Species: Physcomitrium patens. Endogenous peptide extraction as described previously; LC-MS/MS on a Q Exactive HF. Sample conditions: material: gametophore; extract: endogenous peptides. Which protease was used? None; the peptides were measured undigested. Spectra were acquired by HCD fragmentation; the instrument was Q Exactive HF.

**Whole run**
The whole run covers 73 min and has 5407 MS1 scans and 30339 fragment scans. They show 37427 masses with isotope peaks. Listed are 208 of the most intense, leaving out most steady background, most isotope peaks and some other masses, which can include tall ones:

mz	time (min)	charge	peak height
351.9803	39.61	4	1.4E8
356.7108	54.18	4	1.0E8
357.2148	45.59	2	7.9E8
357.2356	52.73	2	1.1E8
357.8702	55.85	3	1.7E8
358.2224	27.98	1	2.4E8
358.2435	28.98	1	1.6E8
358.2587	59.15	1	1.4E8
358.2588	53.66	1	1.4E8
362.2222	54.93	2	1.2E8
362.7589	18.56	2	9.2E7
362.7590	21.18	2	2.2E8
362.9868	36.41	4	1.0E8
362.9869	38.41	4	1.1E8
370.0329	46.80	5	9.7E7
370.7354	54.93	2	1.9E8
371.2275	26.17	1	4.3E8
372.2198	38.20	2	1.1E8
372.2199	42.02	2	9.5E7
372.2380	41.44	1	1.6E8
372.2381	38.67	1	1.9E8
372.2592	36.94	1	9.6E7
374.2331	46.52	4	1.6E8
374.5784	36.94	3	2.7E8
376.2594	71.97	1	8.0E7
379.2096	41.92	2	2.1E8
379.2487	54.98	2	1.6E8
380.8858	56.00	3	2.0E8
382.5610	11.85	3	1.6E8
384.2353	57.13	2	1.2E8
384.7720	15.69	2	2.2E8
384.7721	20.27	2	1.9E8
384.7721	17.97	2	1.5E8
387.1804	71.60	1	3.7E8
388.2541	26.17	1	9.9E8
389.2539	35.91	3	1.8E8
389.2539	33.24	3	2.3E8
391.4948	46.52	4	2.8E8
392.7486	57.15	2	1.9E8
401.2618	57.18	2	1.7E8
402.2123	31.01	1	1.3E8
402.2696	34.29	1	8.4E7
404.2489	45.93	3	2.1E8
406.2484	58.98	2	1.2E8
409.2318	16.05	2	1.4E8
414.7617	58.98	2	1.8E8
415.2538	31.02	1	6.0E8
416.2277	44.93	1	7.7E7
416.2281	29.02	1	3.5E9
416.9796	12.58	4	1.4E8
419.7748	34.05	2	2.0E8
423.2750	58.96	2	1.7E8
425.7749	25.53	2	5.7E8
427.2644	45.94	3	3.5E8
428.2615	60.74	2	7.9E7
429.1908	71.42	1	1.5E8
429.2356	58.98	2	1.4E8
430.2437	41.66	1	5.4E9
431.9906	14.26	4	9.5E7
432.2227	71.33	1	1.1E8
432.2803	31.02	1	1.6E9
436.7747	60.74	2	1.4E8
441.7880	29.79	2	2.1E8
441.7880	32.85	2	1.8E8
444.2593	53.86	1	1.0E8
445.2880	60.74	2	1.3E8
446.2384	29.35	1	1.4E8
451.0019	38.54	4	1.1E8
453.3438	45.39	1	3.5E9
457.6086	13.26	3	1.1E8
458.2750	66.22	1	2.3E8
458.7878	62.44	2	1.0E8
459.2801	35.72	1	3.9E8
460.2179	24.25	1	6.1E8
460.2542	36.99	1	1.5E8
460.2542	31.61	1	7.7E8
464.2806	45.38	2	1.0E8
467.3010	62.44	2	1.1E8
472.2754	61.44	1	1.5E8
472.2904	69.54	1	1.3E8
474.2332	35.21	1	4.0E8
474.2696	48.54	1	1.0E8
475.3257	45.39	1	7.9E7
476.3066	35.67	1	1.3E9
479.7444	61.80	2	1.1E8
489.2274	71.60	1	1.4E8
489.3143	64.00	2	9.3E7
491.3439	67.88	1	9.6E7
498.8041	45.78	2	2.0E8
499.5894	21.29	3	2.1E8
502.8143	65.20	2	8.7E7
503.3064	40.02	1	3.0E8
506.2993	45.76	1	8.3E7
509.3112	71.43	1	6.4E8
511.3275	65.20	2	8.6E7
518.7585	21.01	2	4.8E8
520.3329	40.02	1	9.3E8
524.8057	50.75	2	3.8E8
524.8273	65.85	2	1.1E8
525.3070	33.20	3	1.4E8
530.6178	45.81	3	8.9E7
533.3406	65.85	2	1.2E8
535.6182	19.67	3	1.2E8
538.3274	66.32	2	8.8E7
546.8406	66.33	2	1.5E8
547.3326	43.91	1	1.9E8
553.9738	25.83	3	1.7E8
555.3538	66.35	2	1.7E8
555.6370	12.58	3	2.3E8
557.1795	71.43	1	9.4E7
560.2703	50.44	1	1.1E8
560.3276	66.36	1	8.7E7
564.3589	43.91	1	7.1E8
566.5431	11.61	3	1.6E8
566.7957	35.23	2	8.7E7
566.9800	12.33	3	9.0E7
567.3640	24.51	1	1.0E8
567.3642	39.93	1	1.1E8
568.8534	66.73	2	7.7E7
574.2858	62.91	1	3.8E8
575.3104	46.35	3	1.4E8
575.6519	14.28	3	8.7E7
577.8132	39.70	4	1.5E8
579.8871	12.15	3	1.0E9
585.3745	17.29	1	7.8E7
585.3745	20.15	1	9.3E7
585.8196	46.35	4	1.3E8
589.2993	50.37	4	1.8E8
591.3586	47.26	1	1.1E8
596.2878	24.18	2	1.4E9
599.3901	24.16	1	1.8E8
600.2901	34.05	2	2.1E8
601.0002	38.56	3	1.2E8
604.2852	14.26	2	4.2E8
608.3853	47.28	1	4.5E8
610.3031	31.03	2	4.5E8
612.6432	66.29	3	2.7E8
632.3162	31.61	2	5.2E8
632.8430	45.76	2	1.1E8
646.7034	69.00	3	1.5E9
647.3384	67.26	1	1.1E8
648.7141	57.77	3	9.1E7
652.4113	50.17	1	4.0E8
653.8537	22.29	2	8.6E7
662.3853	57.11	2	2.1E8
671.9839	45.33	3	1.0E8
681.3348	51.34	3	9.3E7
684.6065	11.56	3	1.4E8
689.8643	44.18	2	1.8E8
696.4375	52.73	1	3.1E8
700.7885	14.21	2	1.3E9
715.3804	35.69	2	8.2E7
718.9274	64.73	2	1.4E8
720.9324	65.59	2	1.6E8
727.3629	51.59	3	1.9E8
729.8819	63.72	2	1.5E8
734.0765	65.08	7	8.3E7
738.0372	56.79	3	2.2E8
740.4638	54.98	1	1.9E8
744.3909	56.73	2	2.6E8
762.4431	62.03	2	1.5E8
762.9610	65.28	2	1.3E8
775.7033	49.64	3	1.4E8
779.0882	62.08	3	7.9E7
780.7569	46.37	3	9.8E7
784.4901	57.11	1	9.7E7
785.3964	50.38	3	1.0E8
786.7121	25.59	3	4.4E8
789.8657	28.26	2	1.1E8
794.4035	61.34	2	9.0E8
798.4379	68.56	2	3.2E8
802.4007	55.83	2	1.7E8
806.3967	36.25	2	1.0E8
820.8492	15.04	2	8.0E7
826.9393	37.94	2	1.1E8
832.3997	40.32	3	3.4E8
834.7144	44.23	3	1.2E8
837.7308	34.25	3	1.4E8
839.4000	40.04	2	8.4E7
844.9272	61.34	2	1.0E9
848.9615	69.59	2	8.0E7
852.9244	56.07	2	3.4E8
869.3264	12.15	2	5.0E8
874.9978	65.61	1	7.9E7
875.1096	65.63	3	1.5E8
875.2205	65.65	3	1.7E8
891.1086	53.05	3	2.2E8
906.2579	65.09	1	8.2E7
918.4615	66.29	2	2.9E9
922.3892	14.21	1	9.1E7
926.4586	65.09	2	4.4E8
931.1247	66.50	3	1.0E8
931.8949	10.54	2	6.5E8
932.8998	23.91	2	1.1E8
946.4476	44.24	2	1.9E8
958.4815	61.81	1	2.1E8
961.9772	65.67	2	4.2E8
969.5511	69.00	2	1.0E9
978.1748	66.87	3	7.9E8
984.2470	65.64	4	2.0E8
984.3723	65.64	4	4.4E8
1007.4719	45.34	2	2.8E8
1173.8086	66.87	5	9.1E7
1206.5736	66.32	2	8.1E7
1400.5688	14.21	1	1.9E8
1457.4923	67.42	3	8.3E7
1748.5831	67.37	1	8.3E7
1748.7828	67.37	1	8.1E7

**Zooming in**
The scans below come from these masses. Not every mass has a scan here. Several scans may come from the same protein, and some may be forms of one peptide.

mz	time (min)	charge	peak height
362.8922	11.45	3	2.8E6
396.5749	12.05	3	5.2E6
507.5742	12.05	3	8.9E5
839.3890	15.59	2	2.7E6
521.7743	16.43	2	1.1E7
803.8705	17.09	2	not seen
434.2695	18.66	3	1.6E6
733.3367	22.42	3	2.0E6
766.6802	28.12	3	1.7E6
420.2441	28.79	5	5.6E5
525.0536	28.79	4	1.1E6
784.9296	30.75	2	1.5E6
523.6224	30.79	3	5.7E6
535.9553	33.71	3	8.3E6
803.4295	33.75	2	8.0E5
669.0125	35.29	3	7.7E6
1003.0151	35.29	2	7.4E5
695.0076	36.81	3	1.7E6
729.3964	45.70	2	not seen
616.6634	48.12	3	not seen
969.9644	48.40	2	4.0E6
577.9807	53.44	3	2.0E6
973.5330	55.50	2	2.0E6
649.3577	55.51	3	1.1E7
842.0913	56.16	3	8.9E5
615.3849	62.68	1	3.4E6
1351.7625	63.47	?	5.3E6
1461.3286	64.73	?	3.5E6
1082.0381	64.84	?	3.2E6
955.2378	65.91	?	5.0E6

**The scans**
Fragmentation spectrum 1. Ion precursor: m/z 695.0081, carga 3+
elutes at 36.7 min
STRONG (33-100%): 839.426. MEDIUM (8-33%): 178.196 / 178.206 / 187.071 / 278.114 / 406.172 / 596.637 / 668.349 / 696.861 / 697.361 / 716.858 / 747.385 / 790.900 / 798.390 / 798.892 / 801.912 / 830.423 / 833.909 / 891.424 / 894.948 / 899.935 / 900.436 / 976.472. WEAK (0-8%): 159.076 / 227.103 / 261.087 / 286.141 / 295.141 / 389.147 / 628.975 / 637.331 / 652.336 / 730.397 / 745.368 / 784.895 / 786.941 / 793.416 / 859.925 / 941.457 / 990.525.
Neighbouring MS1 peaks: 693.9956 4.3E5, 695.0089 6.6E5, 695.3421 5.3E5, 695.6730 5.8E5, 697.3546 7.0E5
Fragment annotation:
m/z 990.525: y9
m/z 668.349: y12²⁺ +PTF
m/z 696.861: y13²⁺ +G
m/z 747.385: y14²⁺ +T
m/z 790.900: y15²⁺ +S
m/z 839.426: y16²⁺ +P
m/z 278.114: b2 +YN
m/z 406.172: b3 +Q
m/z 830.423: y16-H2O²⁺
m/z 894.948: y17-NH3²⁺
m/z 261.087: b2-NH3
m/z 389.147: b3-NH3
m/z 159.076: internal-TG
m/z 286.141: internal-PST
m/z 697.361: y13²⁺ M+1
Ranked matches:
1) YNQPSTGPTFTERAKDTLG: 90%
Source protein: Uncharacterized protein (LOC112287689, A0A7I4A3M9)

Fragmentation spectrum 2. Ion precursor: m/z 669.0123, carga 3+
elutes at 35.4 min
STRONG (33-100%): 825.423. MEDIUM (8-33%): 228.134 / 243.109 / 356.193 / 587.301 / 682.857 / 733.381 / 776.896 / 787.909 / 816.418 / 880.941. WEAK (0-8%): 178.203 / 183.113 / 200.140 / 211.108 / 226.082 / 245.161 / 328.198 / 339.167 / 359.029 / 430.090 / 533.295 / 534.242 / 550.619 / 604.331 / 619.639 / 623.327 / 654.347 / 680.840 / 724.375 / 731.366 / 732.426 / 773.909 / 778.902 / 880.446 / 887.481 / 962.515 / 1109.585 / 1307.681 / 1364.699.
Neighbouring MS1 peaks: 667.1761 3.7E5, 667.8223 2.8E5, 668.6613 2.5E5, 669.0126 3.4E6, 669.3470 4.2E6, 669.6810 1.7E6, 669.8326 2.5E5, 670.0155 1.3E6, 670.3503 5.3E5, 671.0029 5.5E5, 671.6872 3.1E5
Fragment annotation:
m/z 533.295: y5
m/z 604.331: y6 +A
m/z 732.426: y7 +K
m/z 962.515: y9 +TE
m/z 1109.585: y10 +F
m/z 1307.681: y12 +PT
m/z 654.347: y12²⁺
m/z 1364.699: y13 +G
m/z 682.857: y13²⁺
m/z 733.381: y14²⁺ +T
m/z 776.896: y15²⁺ +S
m/z 825.423: y16²⁺ +P
m/z 550.619: y16³⁺
m/z 228.134: b2 +LN
m/z 356.193: b3 +Q
m/z 587.301: y6-NH3
m/z 724.375: y14-H2O²⁺
m/z 816.418: y16-H2O²⁺
m/z 880.446: y17-H2O²⁺
m/z 880.941: y17-NH3²⁺
m/z 211.108: b2-NH3
m/z 339.167: b3-NH3
m/z 200.140: a2
m/z 328.198: a3
m/z 243.109: internal-NQ
Ranked matches:
1) LNQPSTGPTFTEKAKDTLG: 99%
Source protein: Uncharacterized protein (LOC112287689, A0A7I4A3M9)

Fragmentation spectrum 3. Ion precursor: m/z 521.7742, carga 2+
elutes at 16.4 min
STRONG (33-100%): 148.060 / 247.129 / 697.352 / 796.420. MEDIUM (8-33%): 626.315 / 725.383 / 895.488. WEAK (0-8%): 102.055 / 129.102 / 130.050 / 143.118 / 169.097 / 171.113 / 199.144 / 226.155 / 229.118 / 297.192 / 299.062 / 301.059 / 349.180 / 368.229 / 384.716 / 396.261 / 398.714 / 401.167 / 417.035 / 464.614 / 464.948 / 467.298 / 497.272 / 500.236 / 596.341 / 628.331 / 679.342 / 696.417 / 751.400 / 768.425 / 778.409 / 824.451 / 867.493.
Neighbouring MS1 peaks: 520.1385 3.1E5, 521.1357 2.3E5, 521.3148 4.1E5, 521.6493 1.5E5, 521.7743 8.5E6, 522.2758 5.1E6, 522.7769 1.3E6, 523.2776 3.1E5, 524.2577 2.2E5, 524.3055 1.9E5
Fragment annotation: no assignments
Ranked matches: unknown

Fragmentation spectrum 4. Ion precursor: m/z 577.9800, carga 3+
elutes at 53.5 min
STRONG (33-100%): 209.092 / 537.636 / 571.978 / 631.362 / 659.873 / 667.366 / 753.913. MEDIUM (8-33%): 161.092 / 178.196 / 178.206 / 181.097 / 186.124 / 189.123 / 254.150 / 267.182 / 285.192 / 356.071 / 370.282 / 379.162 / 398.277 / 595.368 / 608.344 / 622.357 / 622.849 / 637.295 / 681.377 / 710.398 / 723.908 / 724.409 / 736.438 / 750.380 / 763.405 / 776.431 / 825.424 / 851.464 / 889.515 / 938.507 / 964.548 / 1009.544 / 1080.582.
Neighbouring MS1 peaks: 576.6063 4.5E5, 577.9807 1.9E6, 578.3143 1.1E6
Fragment annotation:
m/z 189.123: y2 +LG
m/z 608.344: y6
m/z 736.438: y7 +K
m/z 851.464: y8 +D
m/z 964.548: y9 +L
m/z 631.362: y12²⁺ +PSL
m/z 659.873: y13²⁺ +G
m/z 710.398: y14²⁺ +T
m/z 753.913: y15²⁺ +S
m/z 622.357: y12-H2O²⁺
m/z 622.849: y12-NH3²⁺
m/z 209.092: b2-NH3
m/z 637.295: b7-H2O
m/z 750.380: b8-H2O
m/z 763.405: b15-H2O²⁺
m/z 571.978: prec-H2O³⁺
Ranked matches:
1) QPSTGPSLLDKAKGYLG: 99%
Source protein: Uncharacterized protein (LOC112287689, A0A7I4A3M9)
Likely also present: GKVLPGVAALDDVRIHA (3+), giving b2 186.124, b3 285.192, b4 398.277, y5 595.368, y7 825.424, y8 938.507, y9 1009.544, y10 1080.582

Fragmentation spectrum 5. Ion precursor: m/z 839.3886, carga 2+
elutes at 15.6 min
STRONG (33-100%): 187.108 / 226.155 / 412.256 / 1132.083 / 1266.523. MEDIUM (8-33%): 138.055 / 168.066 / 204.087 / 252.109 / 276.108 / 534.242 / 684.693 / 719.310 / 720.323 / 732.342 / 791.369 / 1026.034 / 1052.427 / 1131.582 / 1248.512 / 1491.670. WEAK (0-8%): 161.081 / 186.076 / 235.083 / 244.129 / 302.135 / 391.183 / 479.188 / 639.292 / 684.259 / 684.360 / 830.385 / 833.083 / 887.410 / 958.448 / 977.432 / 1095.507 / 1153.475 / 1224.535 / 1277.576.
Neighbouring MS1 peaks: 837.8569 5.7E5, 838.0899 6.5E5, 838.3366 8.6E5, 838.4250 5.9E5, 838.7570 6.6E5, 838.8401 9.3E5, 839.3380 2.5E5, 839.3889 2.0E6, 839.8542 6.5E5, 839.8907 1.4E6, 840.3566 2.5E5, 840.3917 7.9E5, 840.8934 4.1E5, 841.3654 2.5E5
Fragment annotation:
m/z 187.108: y2 +PA
m/z 412.256: y4 +PK
m/z 830.385: y8
m/z 887.410: y9 +G
m/z 958.448: y10 +A
m/z 1095.507: y11 +H
m/z 732.342: y15²⁺
m/z 791.369: b8
m/z 977.432: b10 +GE
m/z 1266.523: b13 +SSD
m/z 1491.670: b15 +PK
m/z 1277.576: y13-H2O
m/z 639.292: y13-H2O²⁺
m/z 1248.512: b13-H2O
m/z 226.155: internal-PK
Ranked matches:
1) [Acetyl]-ATPAAEHAGESSDPKPA: 99%
Source protein: Uncharacterized protein (LOC112281230, A9SSY8)

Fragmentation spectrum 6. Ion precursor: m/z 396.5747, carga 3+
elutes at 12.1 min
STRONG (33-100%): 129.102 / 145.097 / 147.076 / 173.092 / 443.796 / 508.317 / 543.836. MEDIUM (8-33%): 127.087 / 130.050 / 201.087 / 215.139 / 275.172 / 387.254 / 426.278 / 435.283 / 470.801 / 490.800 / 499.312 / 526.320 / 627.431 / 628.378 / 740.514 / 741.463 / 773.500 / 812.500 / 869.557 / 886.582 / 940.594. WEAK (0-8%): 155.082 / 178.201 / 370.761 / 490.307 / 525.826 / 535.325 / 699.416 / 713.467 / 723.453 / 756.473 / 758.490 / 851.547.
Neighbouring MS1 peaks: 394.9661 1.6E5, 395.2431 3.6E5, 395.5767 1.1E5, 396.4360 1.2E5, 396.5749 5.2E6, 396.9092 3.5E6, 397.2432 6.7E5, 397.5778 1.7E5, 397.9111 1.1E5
Fragment annotation:
m/z 147.076: y1 +Q
m/z 275.172: y2 +K
m/z 773.500: y6
m/z 387.254: y6²⁺
m/z 886.582: y7 +I
m/z 443.796: y7²⁺
m/z 508.317: y8²⁺ +E
m/z 543.836: y9²⁺ +A
m/z 173.092: b2 +TA
m/z 130.050: y1-NH3
m/z 756.473: y6-NH3
m/z 869.557: y7-NH3
m/z 435.283: y7-NH3²⁺
m/z 499.312: y8-H2O²⁺
m/z 535.325: y9-NH3²⁺
m/z 155.082: b2-H2O
m/z 145.097: a2
m/z 201.087: internal-AE
m/z 215.139: internal-IT
Ranked matches:
1) TAEITRKLKQ: 98%
Source protein: NAD(P)H dehydrogenase (quinone) (LOC112280527, A9S819)

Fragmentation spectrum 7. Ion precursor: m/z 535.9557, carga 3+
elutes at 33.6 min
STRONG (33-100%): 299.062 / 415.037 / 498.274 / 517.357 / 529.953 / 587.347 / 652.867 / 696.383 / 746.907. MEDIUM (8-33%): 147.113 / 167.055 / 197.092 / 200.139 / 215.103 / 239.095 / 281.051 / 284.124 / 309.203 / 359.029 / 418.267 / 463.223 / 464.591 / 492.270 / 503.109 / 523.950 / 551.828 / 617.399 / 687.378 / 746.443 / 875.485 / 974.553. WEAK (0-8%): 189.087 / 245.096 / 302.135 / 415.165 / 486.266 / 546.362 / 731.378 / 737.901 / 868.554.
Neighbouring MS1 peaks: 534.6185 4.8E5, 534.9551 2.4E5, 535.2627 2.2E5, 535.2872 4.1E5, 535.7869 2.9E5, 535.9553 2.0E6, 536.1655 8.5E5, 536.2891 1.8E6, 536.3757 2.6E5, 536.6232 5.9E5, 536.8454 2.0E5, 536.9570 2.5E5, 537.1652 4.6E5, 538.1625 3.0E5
Fragment annotation:
m/z 147.113: y1 +K
m/z 418.267: y4 +TGL
m/z 546.362: y5 +K
m/z 617.399: y6 +A
m/z 309.203: y6²⁺
m/z 746.443: y7 +E
m/z 875.485: y8 +E
m/z 974.553: y9 +V
m/z 551.828: y10²⁺ +K
m/z 587.347: y11²⁺ +A
m/z 652.867: y12²⁺ +M
m/z 696.383: y13²⁺ +S
m/z 464.591: y13³⁺
m/z 746.907: y14²⁺ +T
m/z 498.274: y14³⁺
m/z 215.103: b2 +[Acetyl]-AT
m/z 302.135: b3 +S
m/z 731.378: b7
m/z 687.378: y13-H2O²⁺
m/z 737.901: y14-H2O²⁺
m/z 197.092: b2-H2O
m/z 284.124: b3-H2O
m/z 415.165: b4-H2O
m/z 529.953: prec-H2O³⁺
m/z 189.087: internal-TS
m/z 200.139: internal-AK
Ranked matches:
1) [Acetyl]-ATSMAKVEEAKTGLK: 99%
Source protein: Uncharacterized protein (LOC112294152, A0A2K1J3N4)

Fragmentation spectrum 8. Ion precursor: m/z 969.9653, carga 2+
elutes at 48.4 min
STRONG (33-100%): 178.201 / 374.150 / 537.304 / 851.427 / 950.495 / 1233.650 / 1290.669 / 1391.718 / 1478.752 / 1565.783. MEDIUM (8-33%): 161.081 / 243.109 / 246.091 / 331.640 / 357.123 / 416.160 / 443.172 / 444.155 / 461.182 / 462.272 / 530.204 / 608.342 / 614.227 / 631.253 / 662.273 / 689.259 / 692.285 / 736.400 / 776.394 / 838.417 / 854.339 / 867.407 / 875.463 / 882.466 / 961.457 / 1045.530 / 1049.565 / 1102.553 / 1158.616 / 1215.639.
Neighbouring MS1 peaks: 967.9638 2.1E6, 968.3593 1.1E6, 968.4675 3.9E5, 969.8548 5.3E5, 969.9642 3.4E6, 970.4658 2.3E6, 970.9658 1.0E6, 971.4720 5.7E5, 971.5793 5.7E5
Fragment annotation:
m/z 537.304: y5
m/z 608.342: y6 +A
m/z 736.400: y7 +Q
m/z 851.427: y8 +D
m/z 950.495: y9 +V
m/z 1049.565: y10 +V
m/z 1233.650: y12 +PS
m/z 1290.669: y13 +G
m/z 1391.718: y14 +T
m/z 1478.752: y15 +S
m/z 1565.783: y16 +S
m/z 246.091: b2 +MN
m/z 374.150: b3 +Q
m/z 461.182: b4 +S
m/z 1215.639: y12-H2O
m/z 838.417: y17-H2O²⁺
m/z 357.123: b3-NH3
m/z 443.172: b4-H2O
m/z 444.155: b4-NH3
m/z 530.204: b5-H2O
m/z 631.253: b6-H2O
m/z 689.259: b7-NH3
m/z 961.457: prec-NH3²⁺
m/z 243.109: internal-NQ
m/z 462.272: internal-KGYL
Ranked matches:
1) MNQSSTGPSVVDQAKGYLG: 99%
Source protein: Uncharacterized protein (LOC112287689, A0A7I4A3M9)

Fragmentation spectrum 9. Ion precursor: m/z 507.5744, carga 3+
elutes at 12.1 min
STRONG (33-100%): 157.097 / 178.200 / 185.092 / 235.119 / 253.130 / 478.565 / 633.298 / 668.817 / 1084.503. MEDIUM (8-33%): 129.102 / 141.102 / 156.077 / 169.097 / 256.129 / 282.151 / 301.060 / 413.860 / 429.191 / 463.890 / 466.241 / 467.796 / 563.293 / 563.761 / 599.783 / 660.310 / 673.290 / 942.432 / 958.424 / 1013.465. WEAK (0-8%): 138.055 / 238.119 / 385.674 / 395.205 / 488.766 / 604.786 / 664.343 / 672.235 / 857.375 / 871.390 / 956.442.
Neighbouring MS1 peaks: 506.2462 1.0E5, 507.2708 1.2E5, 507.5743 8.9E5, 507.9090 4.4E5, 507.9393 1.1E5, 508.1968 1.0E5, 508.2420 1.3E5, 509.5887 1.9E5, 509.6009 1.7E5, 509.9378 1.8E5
Fragment annotation:
m/z 156.077: y1 +H
m/z 253.130: y2 +P
m/z 395.205: y4 +AA
m/z 466.241: y5 +A
m/z 563.293: y6 +P
m/z 282.151: y6²⁺
m/z 664.343: y7 +T
m/z 604.786: y12²⁺
m/z 633.298: y13²⁺ +G
m/z 668.817: y14²⁺ +A
m/z 478.565: y15³⁺ +P
m/z 185.092: b2 +SP
m/z 256.129: b3 +A
m/z 857.375: b9
m/z 429.191: b9²⁺
m/z 958.424: b10 +T
m/z 563.761: b12²⁺ +PA
m/z 235.119: y2-H2O
m/z 238.119: b3-H2O
m/z 157.097: a2
m/z 141.102: internal-PA-CO
m/z 169.097: internal-PA
Ranked matches:
1) SPAGSARDDTPAAAPH: 99%
Source protein: Uncharacterized protein (LOC112287689, A0A7I4A3M9)

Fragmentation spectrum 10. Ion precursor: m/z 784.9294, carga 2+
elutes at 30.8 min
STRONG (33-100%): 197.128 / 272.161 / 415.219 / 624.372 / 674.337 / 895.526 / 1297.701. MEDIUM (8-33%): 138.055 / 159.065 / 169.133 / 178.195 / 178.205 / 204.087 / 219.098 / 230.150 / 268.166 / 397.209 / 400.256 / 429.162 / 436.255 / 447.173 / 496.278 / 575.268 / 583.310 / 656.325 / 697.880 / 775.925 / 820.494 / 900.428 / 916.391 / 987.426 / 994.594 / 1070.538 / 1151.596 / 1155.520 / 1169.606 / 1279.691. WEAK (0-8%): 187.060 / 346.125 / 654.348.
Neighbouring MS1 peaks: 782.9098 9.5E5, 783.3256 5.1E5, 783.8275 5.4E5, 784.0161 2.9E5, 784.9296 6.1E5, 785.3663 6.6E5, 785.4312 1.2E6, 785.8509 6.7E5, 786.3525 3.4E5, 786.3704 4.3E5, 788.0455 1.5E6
Fragment annotation:
m/z 272.161: y3 +PVG
m/z 400.256: y4 +K
m/z 895.526: y9
m/z 994.594: y10 +V
m/z 346.125: b3 +ESE
m/z 447.173: b4 +T
m/z 575.268: b5 +K
m/z 674.337: b6 +V
m/z 900.428: b8 +PE
m/z 1070.538: b10 +GI
m/z 1169.606: b11 +V
m/z 1297.701: b12 +K
m/z 697.880: b13²⁺ +P
m/z 429.162: b4-H2O
m/z 656.325: b6-H2O
m/z 1151.596: b11-H2O
m/z 1279.691: b12-H2O
m/z 775.925: prec-H2O²⁺
m/z 169.133: internal-VP-CO
m/z 197.128: internal-VP
m/z 230.150: internal-TK
m/z 397.209: internal-PEGI
m/z 496.278: internal-PEGIV
m/z 624.372: internal-PEGIVK
Ranked matches:
1) ESETKVPEGIVKPVG: 99%
Source protein: Uncharacterized protein (LOC112287689, A0A7I4A3M9)
Likely also present: ASAEVEEEAAPAPVAE (2+), giving y2 219.098, y4 415.219, y6 583.310, y7 654.348, b9 916.391, b10 987.426, b12 1155.520

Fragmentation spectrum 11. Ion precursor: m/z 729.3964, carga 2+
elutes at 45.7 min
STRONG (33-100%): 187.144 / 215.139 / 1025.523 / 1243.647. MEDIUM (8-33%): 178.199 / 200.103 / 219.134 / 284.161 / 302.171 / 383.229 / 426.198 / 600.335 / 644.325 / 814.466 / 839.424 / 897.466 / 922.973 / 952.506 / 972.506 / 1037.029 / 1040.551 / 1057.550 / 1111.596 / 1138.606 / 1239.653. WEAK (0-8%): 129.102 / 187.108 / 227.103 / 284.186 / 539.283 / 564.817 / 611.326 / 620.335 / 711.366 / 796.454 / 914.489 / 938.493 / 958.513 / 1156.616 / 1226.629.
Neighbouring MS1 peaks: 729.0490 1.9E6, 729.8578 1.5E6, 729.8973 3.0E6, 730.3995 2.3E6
Fragment annotation:
m/z 219.134: y2 +LS
m/z 644.325: y6
m/z 1057.550: y10
m/z 1156.616: y11 +V
m/z 1243.647: y12 +S
m/z 215.139: b2 +TI
m/z 302.171: b3 +S
m/z 814.466: b8
m/z 1040.551: b10 +PE
m/z 1111.596: b11 +A
m/z 1239.653: b12 +Q
m/z 620.335: b12²⁺
m/z 1138.606: y11-H2O
m/z 1226.629: y12-NH3
m/z 284.161: b3-H2O
m/z 383.229: b4-H2O
m/z 796.454: b8-H2O
m/z 611.326: b12-H2O²⁺
m/z 187.144: a2
m/z 187.108: internal-SV
m/z 200.103: internal-AQ
m/z 227.103: internal-PE
m/z 426.198: internal-PEAQ
m/z 539.283: internal-PEAQL
Ranked matches:
1) TISVGDKLPEAQLS: 99%
Source protein: Glutaredoxin-dependent peroxiredoxin (LOC112290846, A0A2K1JL46)

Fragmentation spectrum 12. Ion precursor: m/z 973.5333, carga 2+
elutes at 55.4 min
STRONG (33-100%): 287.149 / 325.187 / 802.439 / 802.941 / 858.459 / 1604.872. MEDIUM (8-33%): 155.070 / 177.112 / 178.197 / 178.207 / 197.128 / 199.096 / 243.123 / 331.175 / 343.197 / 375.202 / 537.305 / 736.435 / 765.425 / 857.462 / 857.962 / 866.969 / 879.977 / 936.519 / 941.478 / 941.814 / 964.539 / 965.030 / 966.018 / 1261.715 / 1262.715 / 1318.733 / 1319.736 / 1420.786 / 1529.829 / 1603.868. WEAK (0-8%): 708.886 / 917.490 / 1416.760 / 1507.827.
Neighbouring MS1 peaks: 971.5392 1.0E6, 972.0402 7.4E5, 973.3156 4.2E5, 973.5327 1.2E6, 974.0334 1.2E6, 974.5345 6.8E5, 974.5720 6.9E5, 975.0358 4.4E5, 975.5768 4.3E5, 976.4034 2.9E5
Fragment annotation:
m/z 537.305: y5
m/z 736.435: y7 +KA
m/z 964.539: y9 +LD
m/z 1261.715: y12 +PSL
m/z 1318.733: y13 +G
m/z 1603.868: y16 +PST
m/z 802.439: y16²⁺
m/z 343.197: b3 +LTQ
m/z 857.462: y17-H2O²⁺
m/z 857.962: y17-NH3²⁺
m/z 197.128: b2-H2O
m/z 325.187: b3-H2O
m/z 858.459: y17-NH3²⁺ M+1
m/z 1262.715: y12 M+1
Ranked matches:
1) LTQPSTGPSLLDKAKGYLG: 90%
Source protein: Uncharacterized protein (LOC112287689, A0A7I4A3M9)

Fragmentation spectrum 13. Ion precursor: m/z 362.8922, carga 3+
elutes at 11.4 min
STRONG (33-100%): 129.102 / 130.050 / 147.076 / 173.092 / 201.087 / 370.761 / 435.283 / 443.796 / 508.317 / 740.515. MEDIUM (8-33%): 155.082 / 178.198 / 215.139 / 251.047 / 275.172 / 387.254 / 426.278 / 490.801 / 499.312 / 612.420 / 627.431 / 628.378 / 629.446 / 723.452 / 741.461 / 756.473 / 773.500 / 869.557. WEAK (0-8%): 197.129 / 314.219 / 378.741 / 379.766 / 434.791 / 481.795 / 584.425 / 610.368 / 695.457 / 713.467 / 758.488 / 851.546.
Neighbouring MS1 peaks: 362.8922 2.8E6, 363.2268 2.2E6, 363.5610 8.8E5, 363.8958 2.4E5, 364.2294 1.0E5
Against scan 6, this peptide measures about 101.05 Da lighter. Shared peaks include scan 6's y1, y2, y6, y6²⁺, y7²⁺ and y8²⁺.
Fragment annotation:
m/z 147.076: y1 +Q
m/z 275.172: y2 +K
m/z 773.500: y6
m/z 387.254: y6²⁺
m/z 443.796: y7²⁺ +I
m/z 508.317: y8²⁺ +E
m/z 201.087: b2 +AE
m/z 130.050: y1-NH3
m/z 756.473: y6-NH3
m/z 378.741: y6-NH3²⁺
m/z 869.557: y7-NH3
m/z 434.791: y7-H2O²⁺
m/z 435.283: y7-NH3²⁺
m/z 499.312: y8-H2O²⁺
m/z 173.092: a2
m/z 197.129: internal-IT-H2O
m/z 215.139: internal-IT
Ranked matches:
1) AEITRKLKQ: 95%
Source protein: NAD(P)H dehydrogenase (quinone) (LOC112280527, A9S819)

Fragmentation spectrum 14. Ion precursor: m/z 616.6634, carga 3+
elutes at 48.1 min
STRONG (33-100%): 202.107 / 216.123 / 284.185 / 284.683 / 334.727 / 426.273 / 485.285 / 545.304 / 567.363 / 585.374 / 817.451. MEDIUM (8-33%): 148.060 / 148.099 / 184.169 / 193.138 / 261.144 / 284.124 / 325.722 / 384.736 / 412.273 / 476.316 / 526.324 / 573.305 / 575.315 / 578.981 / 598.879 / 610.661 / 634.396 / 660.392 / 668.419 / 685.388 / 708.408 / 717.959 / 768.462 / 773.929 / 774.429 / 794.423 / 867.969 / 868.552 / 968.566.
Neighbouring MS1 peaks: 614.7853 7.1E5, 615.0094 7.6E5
Relative to scan 7, the neutral mass is about 242.12 Da heavier. Moved by the same mass, divided by the ion's charge: scan 7's y4 to 660.392 (y6 here), y11²⁺ to 708.408 (y13²⁺ here), y12²⁺ to 773.929 (y14²⁺ here), y13²⁺ to 817.451 (y15²⁺ here), y14²⁺ to 867.969 (y16²⁺ here).
Fragment annotation:
m/z 148.060: y1 +E
m/z 261.144: y2 +L
m/z 660.392: y6
m/z 708.408: y13²⁺
m/z 773.929: y14²⁺ +M
m/z 817.451: y15²⁺ +S
m/z 867.969: y16²⁺ +T
m/z 578.981: y16³⁺
m/z 794.423: b15²⁺
m/z 284.124: b3-H2O
m/z 610.661: prec-H2O³⁺
m/z 774.429: y14²⁺ M+1
Ranked matches:
1) [Acetyl]-ATSMAKVEEAKTGLKLE: 90%
Source protein: Uncharacterized protein (LOC112294152, A0A2K1J3N4)

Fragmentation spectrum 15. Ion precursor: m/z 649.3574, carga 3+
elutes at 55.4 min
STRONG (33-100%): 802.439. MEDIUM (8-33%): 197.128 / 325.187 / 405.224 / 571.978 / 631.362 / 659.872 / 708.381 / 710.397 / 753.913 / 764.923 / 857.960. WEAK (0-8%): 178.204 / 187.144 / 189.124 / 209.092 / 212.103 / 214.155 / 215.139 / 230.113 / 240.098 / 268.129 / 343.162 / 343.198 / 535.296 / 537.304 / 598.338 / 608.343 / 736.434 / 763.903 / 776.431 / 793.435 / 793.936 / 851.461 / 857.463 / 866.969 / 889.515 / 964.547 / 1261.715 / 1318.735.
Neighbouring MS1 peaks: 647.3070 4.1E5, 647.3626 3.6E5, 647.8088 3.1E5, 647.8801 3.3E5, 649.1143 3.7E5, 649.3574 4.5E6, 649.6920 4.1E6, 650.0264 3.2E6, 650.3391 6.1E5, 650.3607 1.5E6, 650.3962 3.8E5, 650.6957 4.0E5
The same neutral mass as scan 12, at another charge and at about the same time. Shared peaks include that scan's b3, y5, y7, y9, y12, y13 and y16²⁺.
Fragment annotation:
m/z 189.124: y2 +LG
m/z 537.304: y5 +KGY
m/z 608.343: y6 +A
m/z 736.434: y7 +K
m/z 851.461: y8 +D
m/z 964.547: y9 +L
m/z 1261.715: y12 +PSL
m/z 631.362: y12²⁺
m/z 1318.735: y13 +G
m/z 659.872: y13²⁺
m/z 710.397: y14²⁺ +T
m/z 753.913: y15²⁺ +S
m/z 802.439: y16²⁺ +P
m/z 535.296: y16³⁺
m/z 215.139: b2 +LT
m/z 343.198: b3 +Q
m/z 793.435: y16-H2O²⁺
m/z 857.463: y17-H2O²⁺
m/z 857.960: y17-NH3²⁺
m/z 197.128: b2-H2O
m/z 325.187: b3-H2O
m/z 187.144: a2
m/z 212.103: internal-TQ-H2O
m/z 230.113: internal-TQ
m/z 343.162: internal-PSTG
m/z 793.936: y16-H2O²⁺ M+1
Ranked matches:
1) LTQPSTGPSLLDKAKGYLG: 99%
Source protein: Uncharacterized protein (LOC112287689, A0A7I4A3M9)

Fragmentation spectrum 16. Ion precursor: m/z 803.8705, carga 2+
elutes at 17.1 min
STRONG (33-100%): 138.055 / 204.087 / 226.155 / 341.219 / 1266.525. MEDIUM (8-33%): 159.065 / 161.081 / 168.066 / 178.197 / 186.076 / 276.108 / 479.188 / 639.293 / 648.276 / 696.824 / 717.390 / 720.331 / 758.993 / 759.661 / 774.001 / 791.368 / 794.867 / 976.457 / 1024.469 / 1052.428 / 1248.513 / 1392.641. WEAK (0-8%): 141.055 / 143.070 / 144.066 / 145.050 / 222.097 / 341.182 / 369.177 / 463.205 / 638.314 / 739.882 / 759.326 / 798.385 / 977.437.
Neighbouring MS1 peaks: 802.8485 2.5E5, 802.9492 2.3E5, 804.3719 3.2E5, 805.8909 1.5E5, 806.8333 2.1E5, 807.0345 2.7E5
Compared with scan 5, the neutral mass is about 71.04 Da lighter. Shared peaks include scan 5's b8, b10 and b13. Shifted by that mass, divided by the ion's charge: scan 5's y4 to 341.219 (y3 here), y11 to 1024.469 (y10 here), y15²⁺ to 696.824 (y14²⁺ here).
Fragment annotation:
m/z 341.219: y3 +PKP
m/z 1024.469: y10
m/z 1392.641: y14
m/z 696.824: y14²⁺
m/z 720.331: b7
m/z 791.368: b8 +A
m/z 977.437: b10 +GE
m/z 1266.525: b13 +SSD
m/z 226.155: y2-H2O
m/z 639.293: y13-H2O²⁺
m/z 1248.513: b13-H2O
m/z 794.867: prec-H2O²⁺
m/z 341.182: internal-DPK
m/z 369.177: internal-PAAE
Ranked matches:
1) [Acetyl]-ATPAAEHAGESSDPKP: 90%
Source protein: Uncharacterized protein (LOC112281230, A9SSY8)

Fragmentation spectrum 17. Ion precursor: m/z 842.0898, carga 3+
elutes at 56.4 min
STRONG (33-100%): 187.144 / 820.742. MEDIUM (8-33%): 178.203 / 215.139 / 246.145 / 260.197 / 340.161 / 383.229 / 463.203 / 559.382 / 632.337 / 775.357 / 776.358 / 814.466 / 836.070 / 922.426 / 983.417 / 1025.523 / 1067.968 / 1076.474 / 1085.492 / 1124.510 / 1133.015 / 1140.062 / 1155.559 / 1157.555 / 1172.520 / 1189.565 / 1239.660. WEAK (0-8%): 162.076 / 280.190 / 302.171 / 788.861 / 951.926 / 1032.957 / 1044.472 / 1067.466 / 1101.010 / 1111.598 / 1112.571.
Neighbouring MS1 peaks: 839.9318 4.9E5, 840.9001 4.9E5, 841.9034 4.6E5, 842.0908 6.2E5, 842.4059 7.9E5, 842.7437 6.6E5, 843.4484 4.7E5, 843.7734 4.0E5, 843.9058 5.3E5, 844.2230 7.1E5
Compared with scan 11, the neutral mass is about 1066.47 Da heavier. The peaks in common include that scan's b2, b3, b8, b11 and b12.
Fragment annotation:
m/z 246.145: y2 +VQ
m/z 775.357: y7
m/z 922.426: y8 +F
m/z 1085.492: y9 +Y
m/z 1172.520: y10 +S
m/z 1155.559: y21²⁺
m/z 215.139: b2 +TI
m/z 302.171: b3 +S
m/z 814.466: b8
m/z 1111.598: b11 +PEA
m/z 1239.660: b12 +Q
m/z 1140.062: b21²⁺
m/z 383.229: b4-H2O
m/z 187.144: a2
Ranked matches:
1) TISVGDKLPEAQLSYFDKDGNVQ: 90%
Source protein: Glutaredoxin-dependent peroxiredoxin (LOC112290846, A0A2K1JL46)

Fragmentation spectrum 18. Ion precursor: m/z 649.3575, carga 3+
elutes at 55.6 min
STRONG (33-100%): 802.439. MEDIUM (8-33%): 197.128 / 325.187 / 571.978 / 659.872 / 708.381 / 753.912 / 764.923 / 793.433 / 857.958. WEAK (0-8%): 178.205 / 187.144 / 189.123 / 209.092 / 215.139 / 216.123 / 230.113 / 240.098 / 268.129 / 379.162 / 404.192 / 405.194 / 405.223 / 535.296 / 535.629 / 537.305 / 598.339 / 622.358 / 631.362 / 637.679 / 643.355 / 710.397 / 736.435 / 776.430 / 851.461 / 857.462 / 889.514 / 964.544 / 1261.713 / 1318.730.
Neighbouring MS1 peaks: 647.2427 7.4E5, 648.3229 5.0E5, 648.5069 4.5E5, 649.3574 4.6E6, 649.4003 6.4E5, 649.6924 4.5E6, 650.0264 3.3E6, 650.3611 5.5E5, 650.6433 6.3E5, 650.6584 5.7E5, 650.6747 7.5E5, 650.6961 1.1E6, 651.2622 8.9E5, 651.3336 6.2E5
Same precursor as scan 15 and at about the same time. The peaks in common include that scan's y12, y12²⁺, y13, y13²⁺, y14²⁺, y15²⁺, y16²⁺ and y16³⁺.
Fragment annotation:
m/z 189.123: y2 +LG
m/z 537.305: y5 +KGY
m/z 736.435: y7 +KA
m/z 851.461: y8 +D
m/z 964.544: y9 +L
m/z 1261.713: y12 +PSL
m/z 631.362: y12²⁺
m/z 1318.730: y13 +G
m/z 659.872: y13²⁺
m/z 710.397: y14²⁺ +T
m/z 753.912: y15²⁺ +S
m/z 802.439: y16²⁺ +P
m/z 535.296: y16³⁺
m/z 215.139: b2 +LT
m/z 622.358: y12-H2O²⁺
m/z 793.433: y16-H2O²⁺
m/z 857.462: y17-H2O²⁺
m/z 857.958: y17-NH3²⁺
m/z 197.128: b2-H2O
m/z 325.187: b3-H2O
m/z 187.144: a2
m/z 643.355: prec-H2O³⁺
m/z 230.113: internal-TQ
m/z 535.629: y16³⁺ M+1
Ranked matches:
1) LTQPSTGPSLLDKAKGYLG: 99%
Source protein: Uncharacterized protein (LOC112287689, A0A7I4A3M9)

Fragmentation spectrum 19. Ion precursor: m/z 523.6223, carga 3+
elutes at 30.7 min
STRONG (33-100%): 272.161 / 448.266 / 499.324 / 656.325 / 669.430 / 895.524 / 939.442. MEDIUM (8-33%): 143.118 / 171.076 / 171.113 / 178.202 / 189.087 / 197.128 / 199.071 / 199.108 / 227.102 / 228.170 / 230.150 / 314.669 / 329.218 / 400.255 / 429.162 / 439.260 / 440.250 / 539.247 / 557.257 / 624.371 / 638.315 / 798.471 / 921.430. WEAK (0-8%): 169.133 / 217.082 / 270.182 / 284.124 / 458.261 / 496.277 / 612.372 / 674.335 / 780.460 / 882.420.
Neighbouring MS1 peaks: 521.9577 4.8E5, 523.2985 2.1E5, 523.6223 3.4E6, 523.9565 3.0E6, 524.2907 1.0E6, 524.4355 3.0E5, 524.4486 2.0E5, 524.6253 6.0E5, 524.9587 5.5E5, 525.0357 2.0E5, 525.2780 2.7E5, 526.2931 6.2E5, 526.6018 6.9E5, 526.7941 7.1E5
Same neutral mass as scan 10, in a different charge state and at about the same time. The peaks in common include scan 10's b6, y3, y4 and y9.
Fragment annotation:
m/z 272.161: y3 +PVG
m/z 400.255: y4 +K
m/z 499.324: y5 +V
m/z 669.430: y7 +GI
m/z 798.471: y8 +E
m/z 895.524: y9 +P
m/z 448.266: y9²⁺
m/z 612.372: y12²⁺ +TKV
m/z 217.082: b2 +ES
m/z 674.335: b6
m/z 780.460: y8-H2O
m/z 439.260: y9-H2O²⁺
m/z 199.071: b2-H2O
m/z 429.162: b4-H2O
m/z 557.257: b5-H2O
m/z 656.325: b6-H2O
m/z 882.420: b8-H2O
m/z 939.442: b9-H2O
m/z 189.087: a2
m/z 143.118: internal-GI-CO
m/z 169.133: internal-VP-CO
m/z 171.113: internal-GI
m/z 197.128: internal-VP
m/z 199.108: internal-PE-CO
m/z 227.102: internal-PE
m/z 228.170: internal-KV
m/z 230.150: internal-TK
m/z 270.182: internal-GIV
m/z 284.124: internal-PEG
m/z 329.218: internal-TKV
m/z 458.261: internal-ETKV
m/z 496.277: internal-PEGIV
m/z 624.371: internal-PEGIVK
Ranked matches:
1) ESETKVPEGIVKPVG: 99%
Source protein: Uncharacterized protein (LOC112287689, A0A7I4A3M9)

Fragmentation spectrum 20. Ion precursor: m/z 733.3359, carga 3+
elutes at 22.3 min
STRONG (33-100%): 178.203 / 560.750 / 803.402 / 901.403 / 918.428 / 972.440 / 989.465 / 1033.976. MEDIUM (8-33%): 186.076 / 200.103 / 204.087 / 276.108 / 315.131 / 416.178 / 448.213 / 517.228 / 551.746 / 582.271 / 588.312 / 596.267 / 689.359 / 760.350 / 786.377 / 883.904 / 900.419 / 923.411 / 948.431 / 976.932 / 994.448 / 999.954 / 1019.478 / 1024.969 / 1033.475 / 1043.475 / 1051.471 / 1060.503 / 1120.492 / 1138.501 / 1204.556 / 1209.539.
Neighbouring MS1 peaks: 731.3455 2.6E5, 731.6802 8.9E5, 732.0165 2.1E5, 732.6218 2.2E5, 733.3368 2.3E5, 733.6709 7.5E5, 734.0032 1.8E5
Fragment annotation:
m/z 588.312: y5
m/z 689.359: y6 +T
m/z 803.402: y7 +N
m/z 918.428: y8 +D
m/z 989.465: y9 +A
m/z 1060.503: y10 +A
m/z 1204.556: y12 +GS
m/z 999.954: y19²⁺
m/z 200.103: b3 +GAA
m/z 315.131: b4 +D
m/z 416.178: b5 +T
m/z 517.228: b6 +T
m/z 760.350: b8 +KD
m/z 923.411: b9 +Y
m/z 994.448: b10 +A
m/z 1051.471: b11 +G
m/z 1138.501: b12 +S
m/z 1209.539: b13 +A
m/z 883.904: b18²⁺
m/z 948.431: b19²⁺ +E
m/z 976.932: b20²⁺ +G
m/z 1033.475: b21²⁺ +L
m/z 786.377: y7-NH3
m/z 900.419: y8-H2O
m/z 901.403: y8-NH3
m/z 972.440: y9-NH3
m/z 1043.475: y10-NH3
m/z 1120.492: b12-H2O
m/z 560.750: b12-H2O²⁺
m/z 596.267: b13-H2O²⁺
m/z 1024.969: b21-NH3²⁺
m/z 1033.976: b21²⁺ M+1
Ranked matches:
1) GAADTTKDYAGSAADNTREGLN: 99%
Source protein: Uncharacterized protein (LOC112287689, A0A7I4A3M9)

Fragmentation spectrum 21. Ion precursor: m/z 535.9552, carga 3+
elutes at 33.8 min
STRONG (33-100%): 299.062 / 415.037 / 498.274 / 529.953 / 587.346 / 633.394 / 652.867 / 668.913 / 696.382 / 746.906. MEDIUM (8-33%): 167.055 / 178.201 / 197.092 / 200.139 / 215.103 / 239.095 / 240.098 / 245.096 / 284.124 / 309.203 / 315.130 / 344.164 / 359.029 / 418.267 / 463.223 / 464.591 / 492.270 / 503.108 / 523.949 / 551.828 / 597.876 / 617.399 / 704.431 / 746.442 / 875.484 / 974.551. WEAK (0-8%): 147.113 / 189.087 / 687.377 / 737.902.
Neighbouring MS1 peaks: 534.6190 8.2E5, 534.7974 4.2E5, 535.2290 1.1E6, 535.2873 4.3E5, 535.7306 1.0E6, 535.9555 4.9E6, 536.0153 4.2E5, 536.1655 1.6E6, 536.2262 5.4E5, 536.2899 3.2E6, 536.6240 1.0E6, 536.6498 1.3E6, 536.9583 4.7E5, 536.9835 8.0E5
Same precursor as scan 7 and at about the same time. Recurring here: that scan's y9, y10²⁺, y11²⁺, y12²⁺, y13²⁺, y13³⁺, y14²⁺ and y14³⁺.
Fragment annotation:
m/z 147.113: y1 +K
m/z 418.267: y4 +TGL
m/z 617.399: y6 +AK
m/z 309.203: y6²⁺
m/z 746.442: y7 +E
m/z 875.484: y8 +E
m/z 974.551: y9 +V
m/z 551.828: y10²⁺ +K
m/z 587.346: y11²⁺ +A
m/z 652.867: y12²⁺ +M
m/z 696.382: y13²⁺ +S
m/z 464.591: y13³⁺
m/z 746.906: y14²⁺ +T
m/z 498.274: y14³⁺
m/z 215.103: b2 +[Acetyl]-AT
m/z 687.377: y13-H2O²⁺
m/z 737.902: y14-H2O²⁺
m/z 197.092: b2-H2O
m/z 284.124: b3-H2O
m/z 529.953: prec-H2O³⁺
m/z 189.087: internal-TS
m/z 200.139: internal-AK
Ranked matches:
1) [Acetyl]-ATSMAKVEEAKTGLK: 99%
Source protein: Uncharacterized protein (LOC112294152, A0A2K1J3N4)

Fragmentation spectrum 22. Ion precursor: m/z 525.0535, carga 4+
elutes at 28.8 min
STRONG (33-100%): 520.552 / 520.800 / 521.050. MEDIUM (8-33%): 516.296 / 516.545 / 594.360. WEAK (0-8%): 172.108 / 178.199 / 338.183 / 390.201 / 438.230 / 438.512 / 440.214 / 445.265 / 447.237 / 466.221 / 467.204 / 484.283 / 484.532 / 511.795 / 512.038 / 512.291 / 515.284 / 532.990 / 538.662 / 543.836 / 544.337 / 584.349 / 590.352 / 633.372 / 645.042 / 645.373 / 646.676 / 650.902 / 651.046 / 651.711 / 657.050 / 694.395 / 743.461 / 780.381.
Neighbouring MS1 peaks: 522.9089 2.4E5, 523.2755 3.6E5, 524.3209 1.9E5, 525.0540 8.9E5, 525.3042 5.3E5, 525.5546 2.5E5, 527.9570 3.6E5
Fragment annotation:
m/z 543.836: y9²⁺
m/z 594.360: y10²⁺ +T
m/z 650.902: y11²⁺ +L
m/z 743.461: y13²⁺ +GK
m/z 538.662: y14³⁺ +Q
m/z 584.349: y15³⁺ +H
m/z 438.512: y15⁴⁺
m/z 633.372: y16³⁺ +F
m/z 657.050: y17³⁺ +A
m/z 651.046: b17³⁺
m/z 466.221: b4-H2O
m/z 467.204: b4-NH3
m/z 780.381: b7-NH3
m/z 390.201: b7-H2O²⁺
m/z 447.237: b8-NH3²⁺
m/z 172.108: a2
m/z 520.552: prec-H2O⁴⁺
m/z 520.800: prec-NH3⁴⁺
m/z 521.050: prec-NH3⁴⁺ M+1
m/z 544.337: y9²⁺ M+1
Ranked matches:
1) QAFHQGKLTAEITRKLKQ: 99%
Source protein: NAD(P)H dehydrogenase (quinone) (LOC112280527, A9S819)

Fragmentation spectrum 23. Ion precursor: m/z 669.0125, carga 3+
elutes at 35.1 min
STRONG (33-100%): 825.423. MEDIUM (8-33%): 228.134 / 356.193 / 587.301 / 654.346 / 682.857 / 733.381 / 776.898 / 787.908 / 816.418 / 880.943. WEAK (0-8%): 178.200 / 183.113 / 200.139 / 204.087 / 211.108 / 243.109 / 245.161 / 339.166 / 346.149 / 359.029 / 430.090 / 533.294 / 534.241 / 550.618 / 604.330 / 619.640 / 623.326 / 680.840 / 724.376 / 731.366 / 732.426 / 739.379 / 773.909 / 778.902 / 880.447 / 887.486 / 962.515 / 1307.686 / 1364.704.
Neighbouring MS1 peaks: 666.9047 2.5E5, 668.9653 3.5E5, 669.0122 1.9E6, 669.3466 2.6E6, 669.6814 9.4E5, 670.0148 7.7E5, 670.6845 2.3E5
Same precursor as scan 2 and at about the same time. Shared peaks include that scan's y12, y12²⁺, y13, y13²⁺, y14²⁺, y15²⁺, y16²⁺ and y16³⁺.
Fragment annotation:
m/z 533.294: y5
m/z 604.330: y6 +A
m/z 732.426: y7 +K
m/z 962.515: y9 +TE
m/z 1307.686: y12 +PTF
m/z 654.346: y12²⁺
m/z 1364.704: y13 +G
m/z 682.857: y13²⁺
m/z 733.381: y14²⁺ +T
m/z 776.898: y15²⁺ +S
m/z 825.423: y16²⁺ +P
m/z 550.618: y16³⁺
m/z 228.134: b2 +LN
m/z 356.193: b3 +Q
m/z 587.301: y6-NH3
m/z 724.376: y14-H2O²⁺
m/z 816.418: y16-H2O²⁺
m/z 880.447: y17-H2O²⁺
m/z 880.943: y17-NH3²⁺
m/z 211.108: b2-NH3
m/z 339.166: b3-NH3
m/z 200.139: a2
m/z 243.109: internal-NQ
Ranked matches:
1) LNQPSTGPTFTEKAKDTLG: 99%
Source protein: Uncharacterized protein (LOC112287689, A0A7I4A3M9)

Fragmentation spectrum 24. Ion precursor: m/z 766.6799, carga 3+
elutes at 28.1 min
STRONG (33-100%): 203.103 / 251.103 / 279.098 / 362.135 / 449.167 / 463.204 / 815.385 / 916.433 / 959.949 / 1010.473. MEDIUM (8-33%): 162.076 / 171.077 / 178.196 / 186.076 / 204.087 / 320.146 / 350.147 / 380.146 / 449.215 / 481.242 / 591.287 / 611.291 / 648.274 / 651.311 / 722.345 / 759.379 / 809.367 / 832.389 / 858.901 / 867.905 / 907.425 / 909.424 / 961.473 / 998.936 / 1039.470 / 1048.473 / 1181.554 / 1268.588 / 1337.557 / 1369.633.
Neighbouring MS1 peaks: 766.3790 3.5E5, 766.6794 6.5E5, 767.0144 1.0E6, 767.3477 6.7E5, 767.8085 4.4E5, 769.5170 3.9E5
Fragment annotation:
m/z 203.103: y2 +PS
m/z 651.311: y6
m/z 722.345: y7 +A
m/z 961.473: y10 +PAA
m/z 481.242: y10²⁺
m/z 832.389: y17²⁺
m/z 867.905: y18²⁺ +A
m/z 916.433: y19²⁺ +P
m/z 959.949: y20²⁺ +S
m/z 1010.473: y21²⁺ +T
m/z 279.098: b2 +DY
m/z 380.146: b3 +T
m/z 1337.557: b13
m/z 998.936: b20²⁺
m/z 1048.473: b21²⁺ +V
m/z 858.901: y18-H2O²⁺
m/z 907.425: y19-H2O²⁺
m/z 362.135: b3-H2O
m/z 449.167: b4-H2O
m/z 1039.470: b21-H2O²⁺
m/z 251.103: a2
m/z 350.147: internal-PHD
m/z 449.215: internal-PHDV
Ranked matches:
1) DYTSPAGSARDDTPAAAPHDVPS: 90%
Source protein: Uncharacterized protein (LOC112287689, A0A7I4A3M9)

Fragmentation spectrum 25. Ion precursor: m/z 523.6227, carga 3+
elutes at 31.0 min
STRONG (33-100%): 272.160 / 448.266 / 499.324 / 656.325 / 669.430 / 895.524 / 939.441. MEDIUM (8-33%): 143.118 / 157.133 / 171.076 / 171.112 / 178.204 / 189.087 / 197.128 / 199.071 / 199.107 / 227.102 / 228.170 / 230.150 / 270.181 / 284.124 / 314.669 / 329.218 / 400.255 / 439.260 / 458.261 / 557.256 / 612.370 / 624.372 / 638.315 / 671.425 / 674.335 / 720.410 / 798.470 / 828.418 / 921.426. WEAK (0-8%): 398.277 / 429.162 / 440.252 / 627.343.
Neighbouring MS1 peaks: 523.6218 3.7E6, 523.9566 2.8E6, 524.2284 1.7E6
Same precursor as scan 19 and at about the same time. Recurring here: that scan's y3, y4, y5, y7, y8, y9, y9²⁺ and y12²⁺.
Fragment annotation:
m/z 272.160: y3 +PVG
m/z 400.255: y4 +K
m/z 499.324: y5 +V
m/z 669.430: y7 +GI
m/z 798.470: y8 +E
m/z 895.524: y9 +P
m/z 448.266: y9²⁺
m/z 612.370: y12²⁺ +TKV
m/z 720.410: y14²⁺ +SE
m/z 674.335: b6
m/z 439.260: y9-H2O²⁺
m/z 199.071: b2-H2O
m/z 429.162: b4-H2O
m/z 557.256: b5-H2O
m/z 656.325: b6-H2O
m/z 939.441: b9-H2O
m/z 189.087: a2
m/z 143.118: internal-GI-CO
m/z 171.112: internal-GI
m/z 197.128: internal-VP
m/z 199.107: internal-PE-CO
m/z 227.102: internal-PE
m/z 228.170: internal-KV
m/z 230.150: internal-TK
m/z 270.181: internal-GIV
m/z 284.124: internal-PEG
m/z 329.218: internal-TKV
m/z 398.277: internal-GIVK
m/z 458.261: internal-ETKV
m/z 624.372: internal-PEGIVK
Ranked matches:
1) ESETKVPEGIVKPVG: 99%
Source protein: Uncharacterized protein (LOC112287689, A0A7I4A3M9)

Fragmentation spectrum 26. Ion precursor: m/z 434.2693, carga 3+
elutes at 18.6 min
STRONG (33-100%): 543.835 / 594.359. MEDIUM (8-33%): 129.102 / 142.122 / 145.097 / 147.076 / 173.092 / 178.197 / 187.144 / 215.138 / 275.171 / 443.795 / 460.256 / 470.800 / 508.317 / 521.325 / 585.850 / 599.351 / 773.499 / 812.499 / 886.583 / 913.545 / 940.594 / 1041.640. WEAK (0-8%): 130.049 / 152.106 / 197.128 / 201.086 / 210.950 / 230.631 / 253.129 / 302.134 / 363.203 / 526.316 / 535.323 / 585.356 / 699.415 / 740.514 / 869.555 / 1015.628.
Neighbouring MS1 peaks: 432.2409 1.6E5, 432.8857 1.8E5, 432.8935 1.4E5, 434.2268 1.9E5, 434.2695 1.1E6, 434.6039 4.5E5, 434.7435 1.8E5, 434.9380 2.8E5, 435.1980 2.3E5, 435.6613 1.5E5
Compared with scan 6, this peptide measures about 113.08 Da heavier. Shared peaks include scan 6's y1, y2, y6, y7, y7²⁺, y8²⁺ and y9²⁺.
Fragment annotation:
m/z 147.076: y1 +Q
m/z 275.171: y2 +K
m/z 773.499: y6
m/z 886.583: y7 +I
m/z 443.795: y7²⁺
m/z 1015.628: y8 +E
m/z 508.317: y8²⁺
m/z 543.835: y9²⁺ +A
m/z 594.359: y10²⁺ +T
m/z 215.138: b2 +LT
m/z 913.545: b8
m/z 130.049: y1-NH3
m/z 869.555: y7-NH3
m/z 535.323: y9-NH3²⁺
m/z 585.356: y10-H2O²⁺
m/z 585.850: y10-NH3²⁺
m/z 197.128: b2-H2O
m/z 187.144: a2
m/z 145.097: internal-TA-CO
m/z 173.092: internal-TA
m/z 201.086: internal-AE
m/z 302.134: internal-TAE
Ranked matches:
1) LTAEITRKLKQ: 99%
Source protein: NAD(P)H dehydrogenase (quinone) (LOC112280527, A9S819)

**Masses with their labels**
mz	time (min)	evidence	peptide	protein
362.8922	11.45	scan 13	AEITRKLKQ	NAD(P)H dehydrogenase (quinone) (A9S819)
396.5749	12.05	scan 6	TAEITRKLKQ	NAD(P)H dehydrogenase (quinone) (A9S819)
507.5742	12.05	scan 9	SPAGSARDDTPAAAPH	Uncharacterized protein (A0A7I4A3M9)
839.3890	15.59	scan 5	[Acetyl]-ATPAAEHAGESSDPKPA	Uncharacterized protein (A9SSY8)
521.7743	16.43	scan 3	no label	-
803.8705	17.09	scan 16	[Acetyl]-ATPAAEHAGESSDPKP	Uncharacterized protein (A9SSY8)
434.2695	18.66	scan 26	LTAEITRKLKQ	NAD(P)H dehydrogenase (quinone) (A9S819)
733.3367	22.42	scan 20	GAADTTKDYAGSAADNTREGLN	Uncharacterized protein (A0A7I4A3M9)
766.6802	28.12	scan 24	DYTSPAGSARDDTPAAAPHDVPS	Uncharacterized protein (A0A7I4A3M9)
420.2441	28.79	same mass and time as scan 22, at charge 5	QAFHQGKLTAEITRKLKQ	NAD(P)H dehydrogenase (quinone) (A9S819)
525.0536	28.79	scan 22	QAFHQGKLTAEITRKLKQ	NAD(P)H dehydrogenase (quinone) (A9S819)
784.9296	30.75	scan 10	ESETKVPEGIVKPVG	Uncharacterized protein (A0A7I4A3M9)
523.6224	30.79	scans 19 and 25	ESETKVPEGIVKPVG	Uncharacterized protein (A0A7I4A3M9)
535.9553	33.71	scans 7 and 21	[Acetyl]-ATSMAKVEEAKTGLK	Uncharacterized protein (A0A2K1J3N4)
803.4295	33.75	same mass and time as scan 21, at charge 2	[Acetyl]-ATSMAKVEEAKTGLK	Uncharacterized protein (A0A2K1J3N4)
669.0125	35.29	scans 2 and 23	LNQPSTGPTFTEKAKDTLG	Uncharacterized protein (A0A7I4A3M9)
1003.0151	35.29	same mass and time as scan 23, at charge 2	LNQPSTGPTFTEKAKDTLG	Uncharacterized protein (A0A7I4A3M9)
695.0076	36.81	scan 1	YNQPSTGPTFTERAKDTLG	Uncharacterized protein (A0A7I4A3M9)
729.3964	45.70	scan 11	TISVGDKLPEAQLS	Glutaredoxin-dependent peroxiredoxin (A0A2K1JL46)
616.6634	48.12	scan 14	[Acetyl]-ATSMAKVEEAKTGLKLE	Uncharacterized protein (A0A2K1J3N4)
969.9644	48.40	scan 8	MNQSSTGPSVVDQAKGYLG	Uncharacterized protein (A0A7I4A3M9)
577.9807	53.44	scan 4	QPSTGPSLLDKAKGYLG	Uncharacterized protein (A0A7I4A3M9)
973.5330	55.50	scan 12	LTQPSTGPSLLDKAKGYLG	Uncharacterized protein (A0A7I4A3M9)
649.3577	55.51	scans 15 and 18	LTQPSTGPSLLDKAKGYLG	Uncharacterized protein (A0A7I4A3M9)
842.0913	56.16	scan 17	TISVGDKLPEAQLSYFDKDGNVQ	Glutaredoxin-dependent peroxiredoxin (A0A2K1JL46)
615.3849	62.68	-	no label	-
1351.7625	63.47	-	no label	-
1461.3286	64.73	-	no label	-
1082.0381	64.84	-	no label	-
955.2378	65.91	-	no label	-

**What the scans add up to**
- Scans 1, 2, 4, 8, 9, 10, 12, 15, 18, 19, 20, 23, 24 and 25: 9 peptides of Uncharacterized protein (LOC112287689, A0A7I4A3M9). These scans cover residues 223-237, 400-456, 555-595 and 851-873 of its 882 residues.
- Scans 5 and 16: 2 peptides of Uncharacterized protein (LOC112281230, A9SSY8). These scans cover residues 2-18 of its 816 residues.
- Scans 6, 13, 22 and 26: 4 peptides of NAD(P)H dehydrogenase (quinone) (LOC112280527, A9S819). These scans cover residues 184-201 of its 201 residues.
- Scans 7, 14 and 21: 2 peptides of Uncharacterized protein (LOC112294152, A0A2K1J3N4). These scans cover residues 2-18 of its 149 residues.
- Scans 11 and 17: 2 peptides of Glutaredoxin-dependent peroxiredoxin (LOC112290846, A0A2K1JL46). These scans cover residues 85-107 of its 251 residues.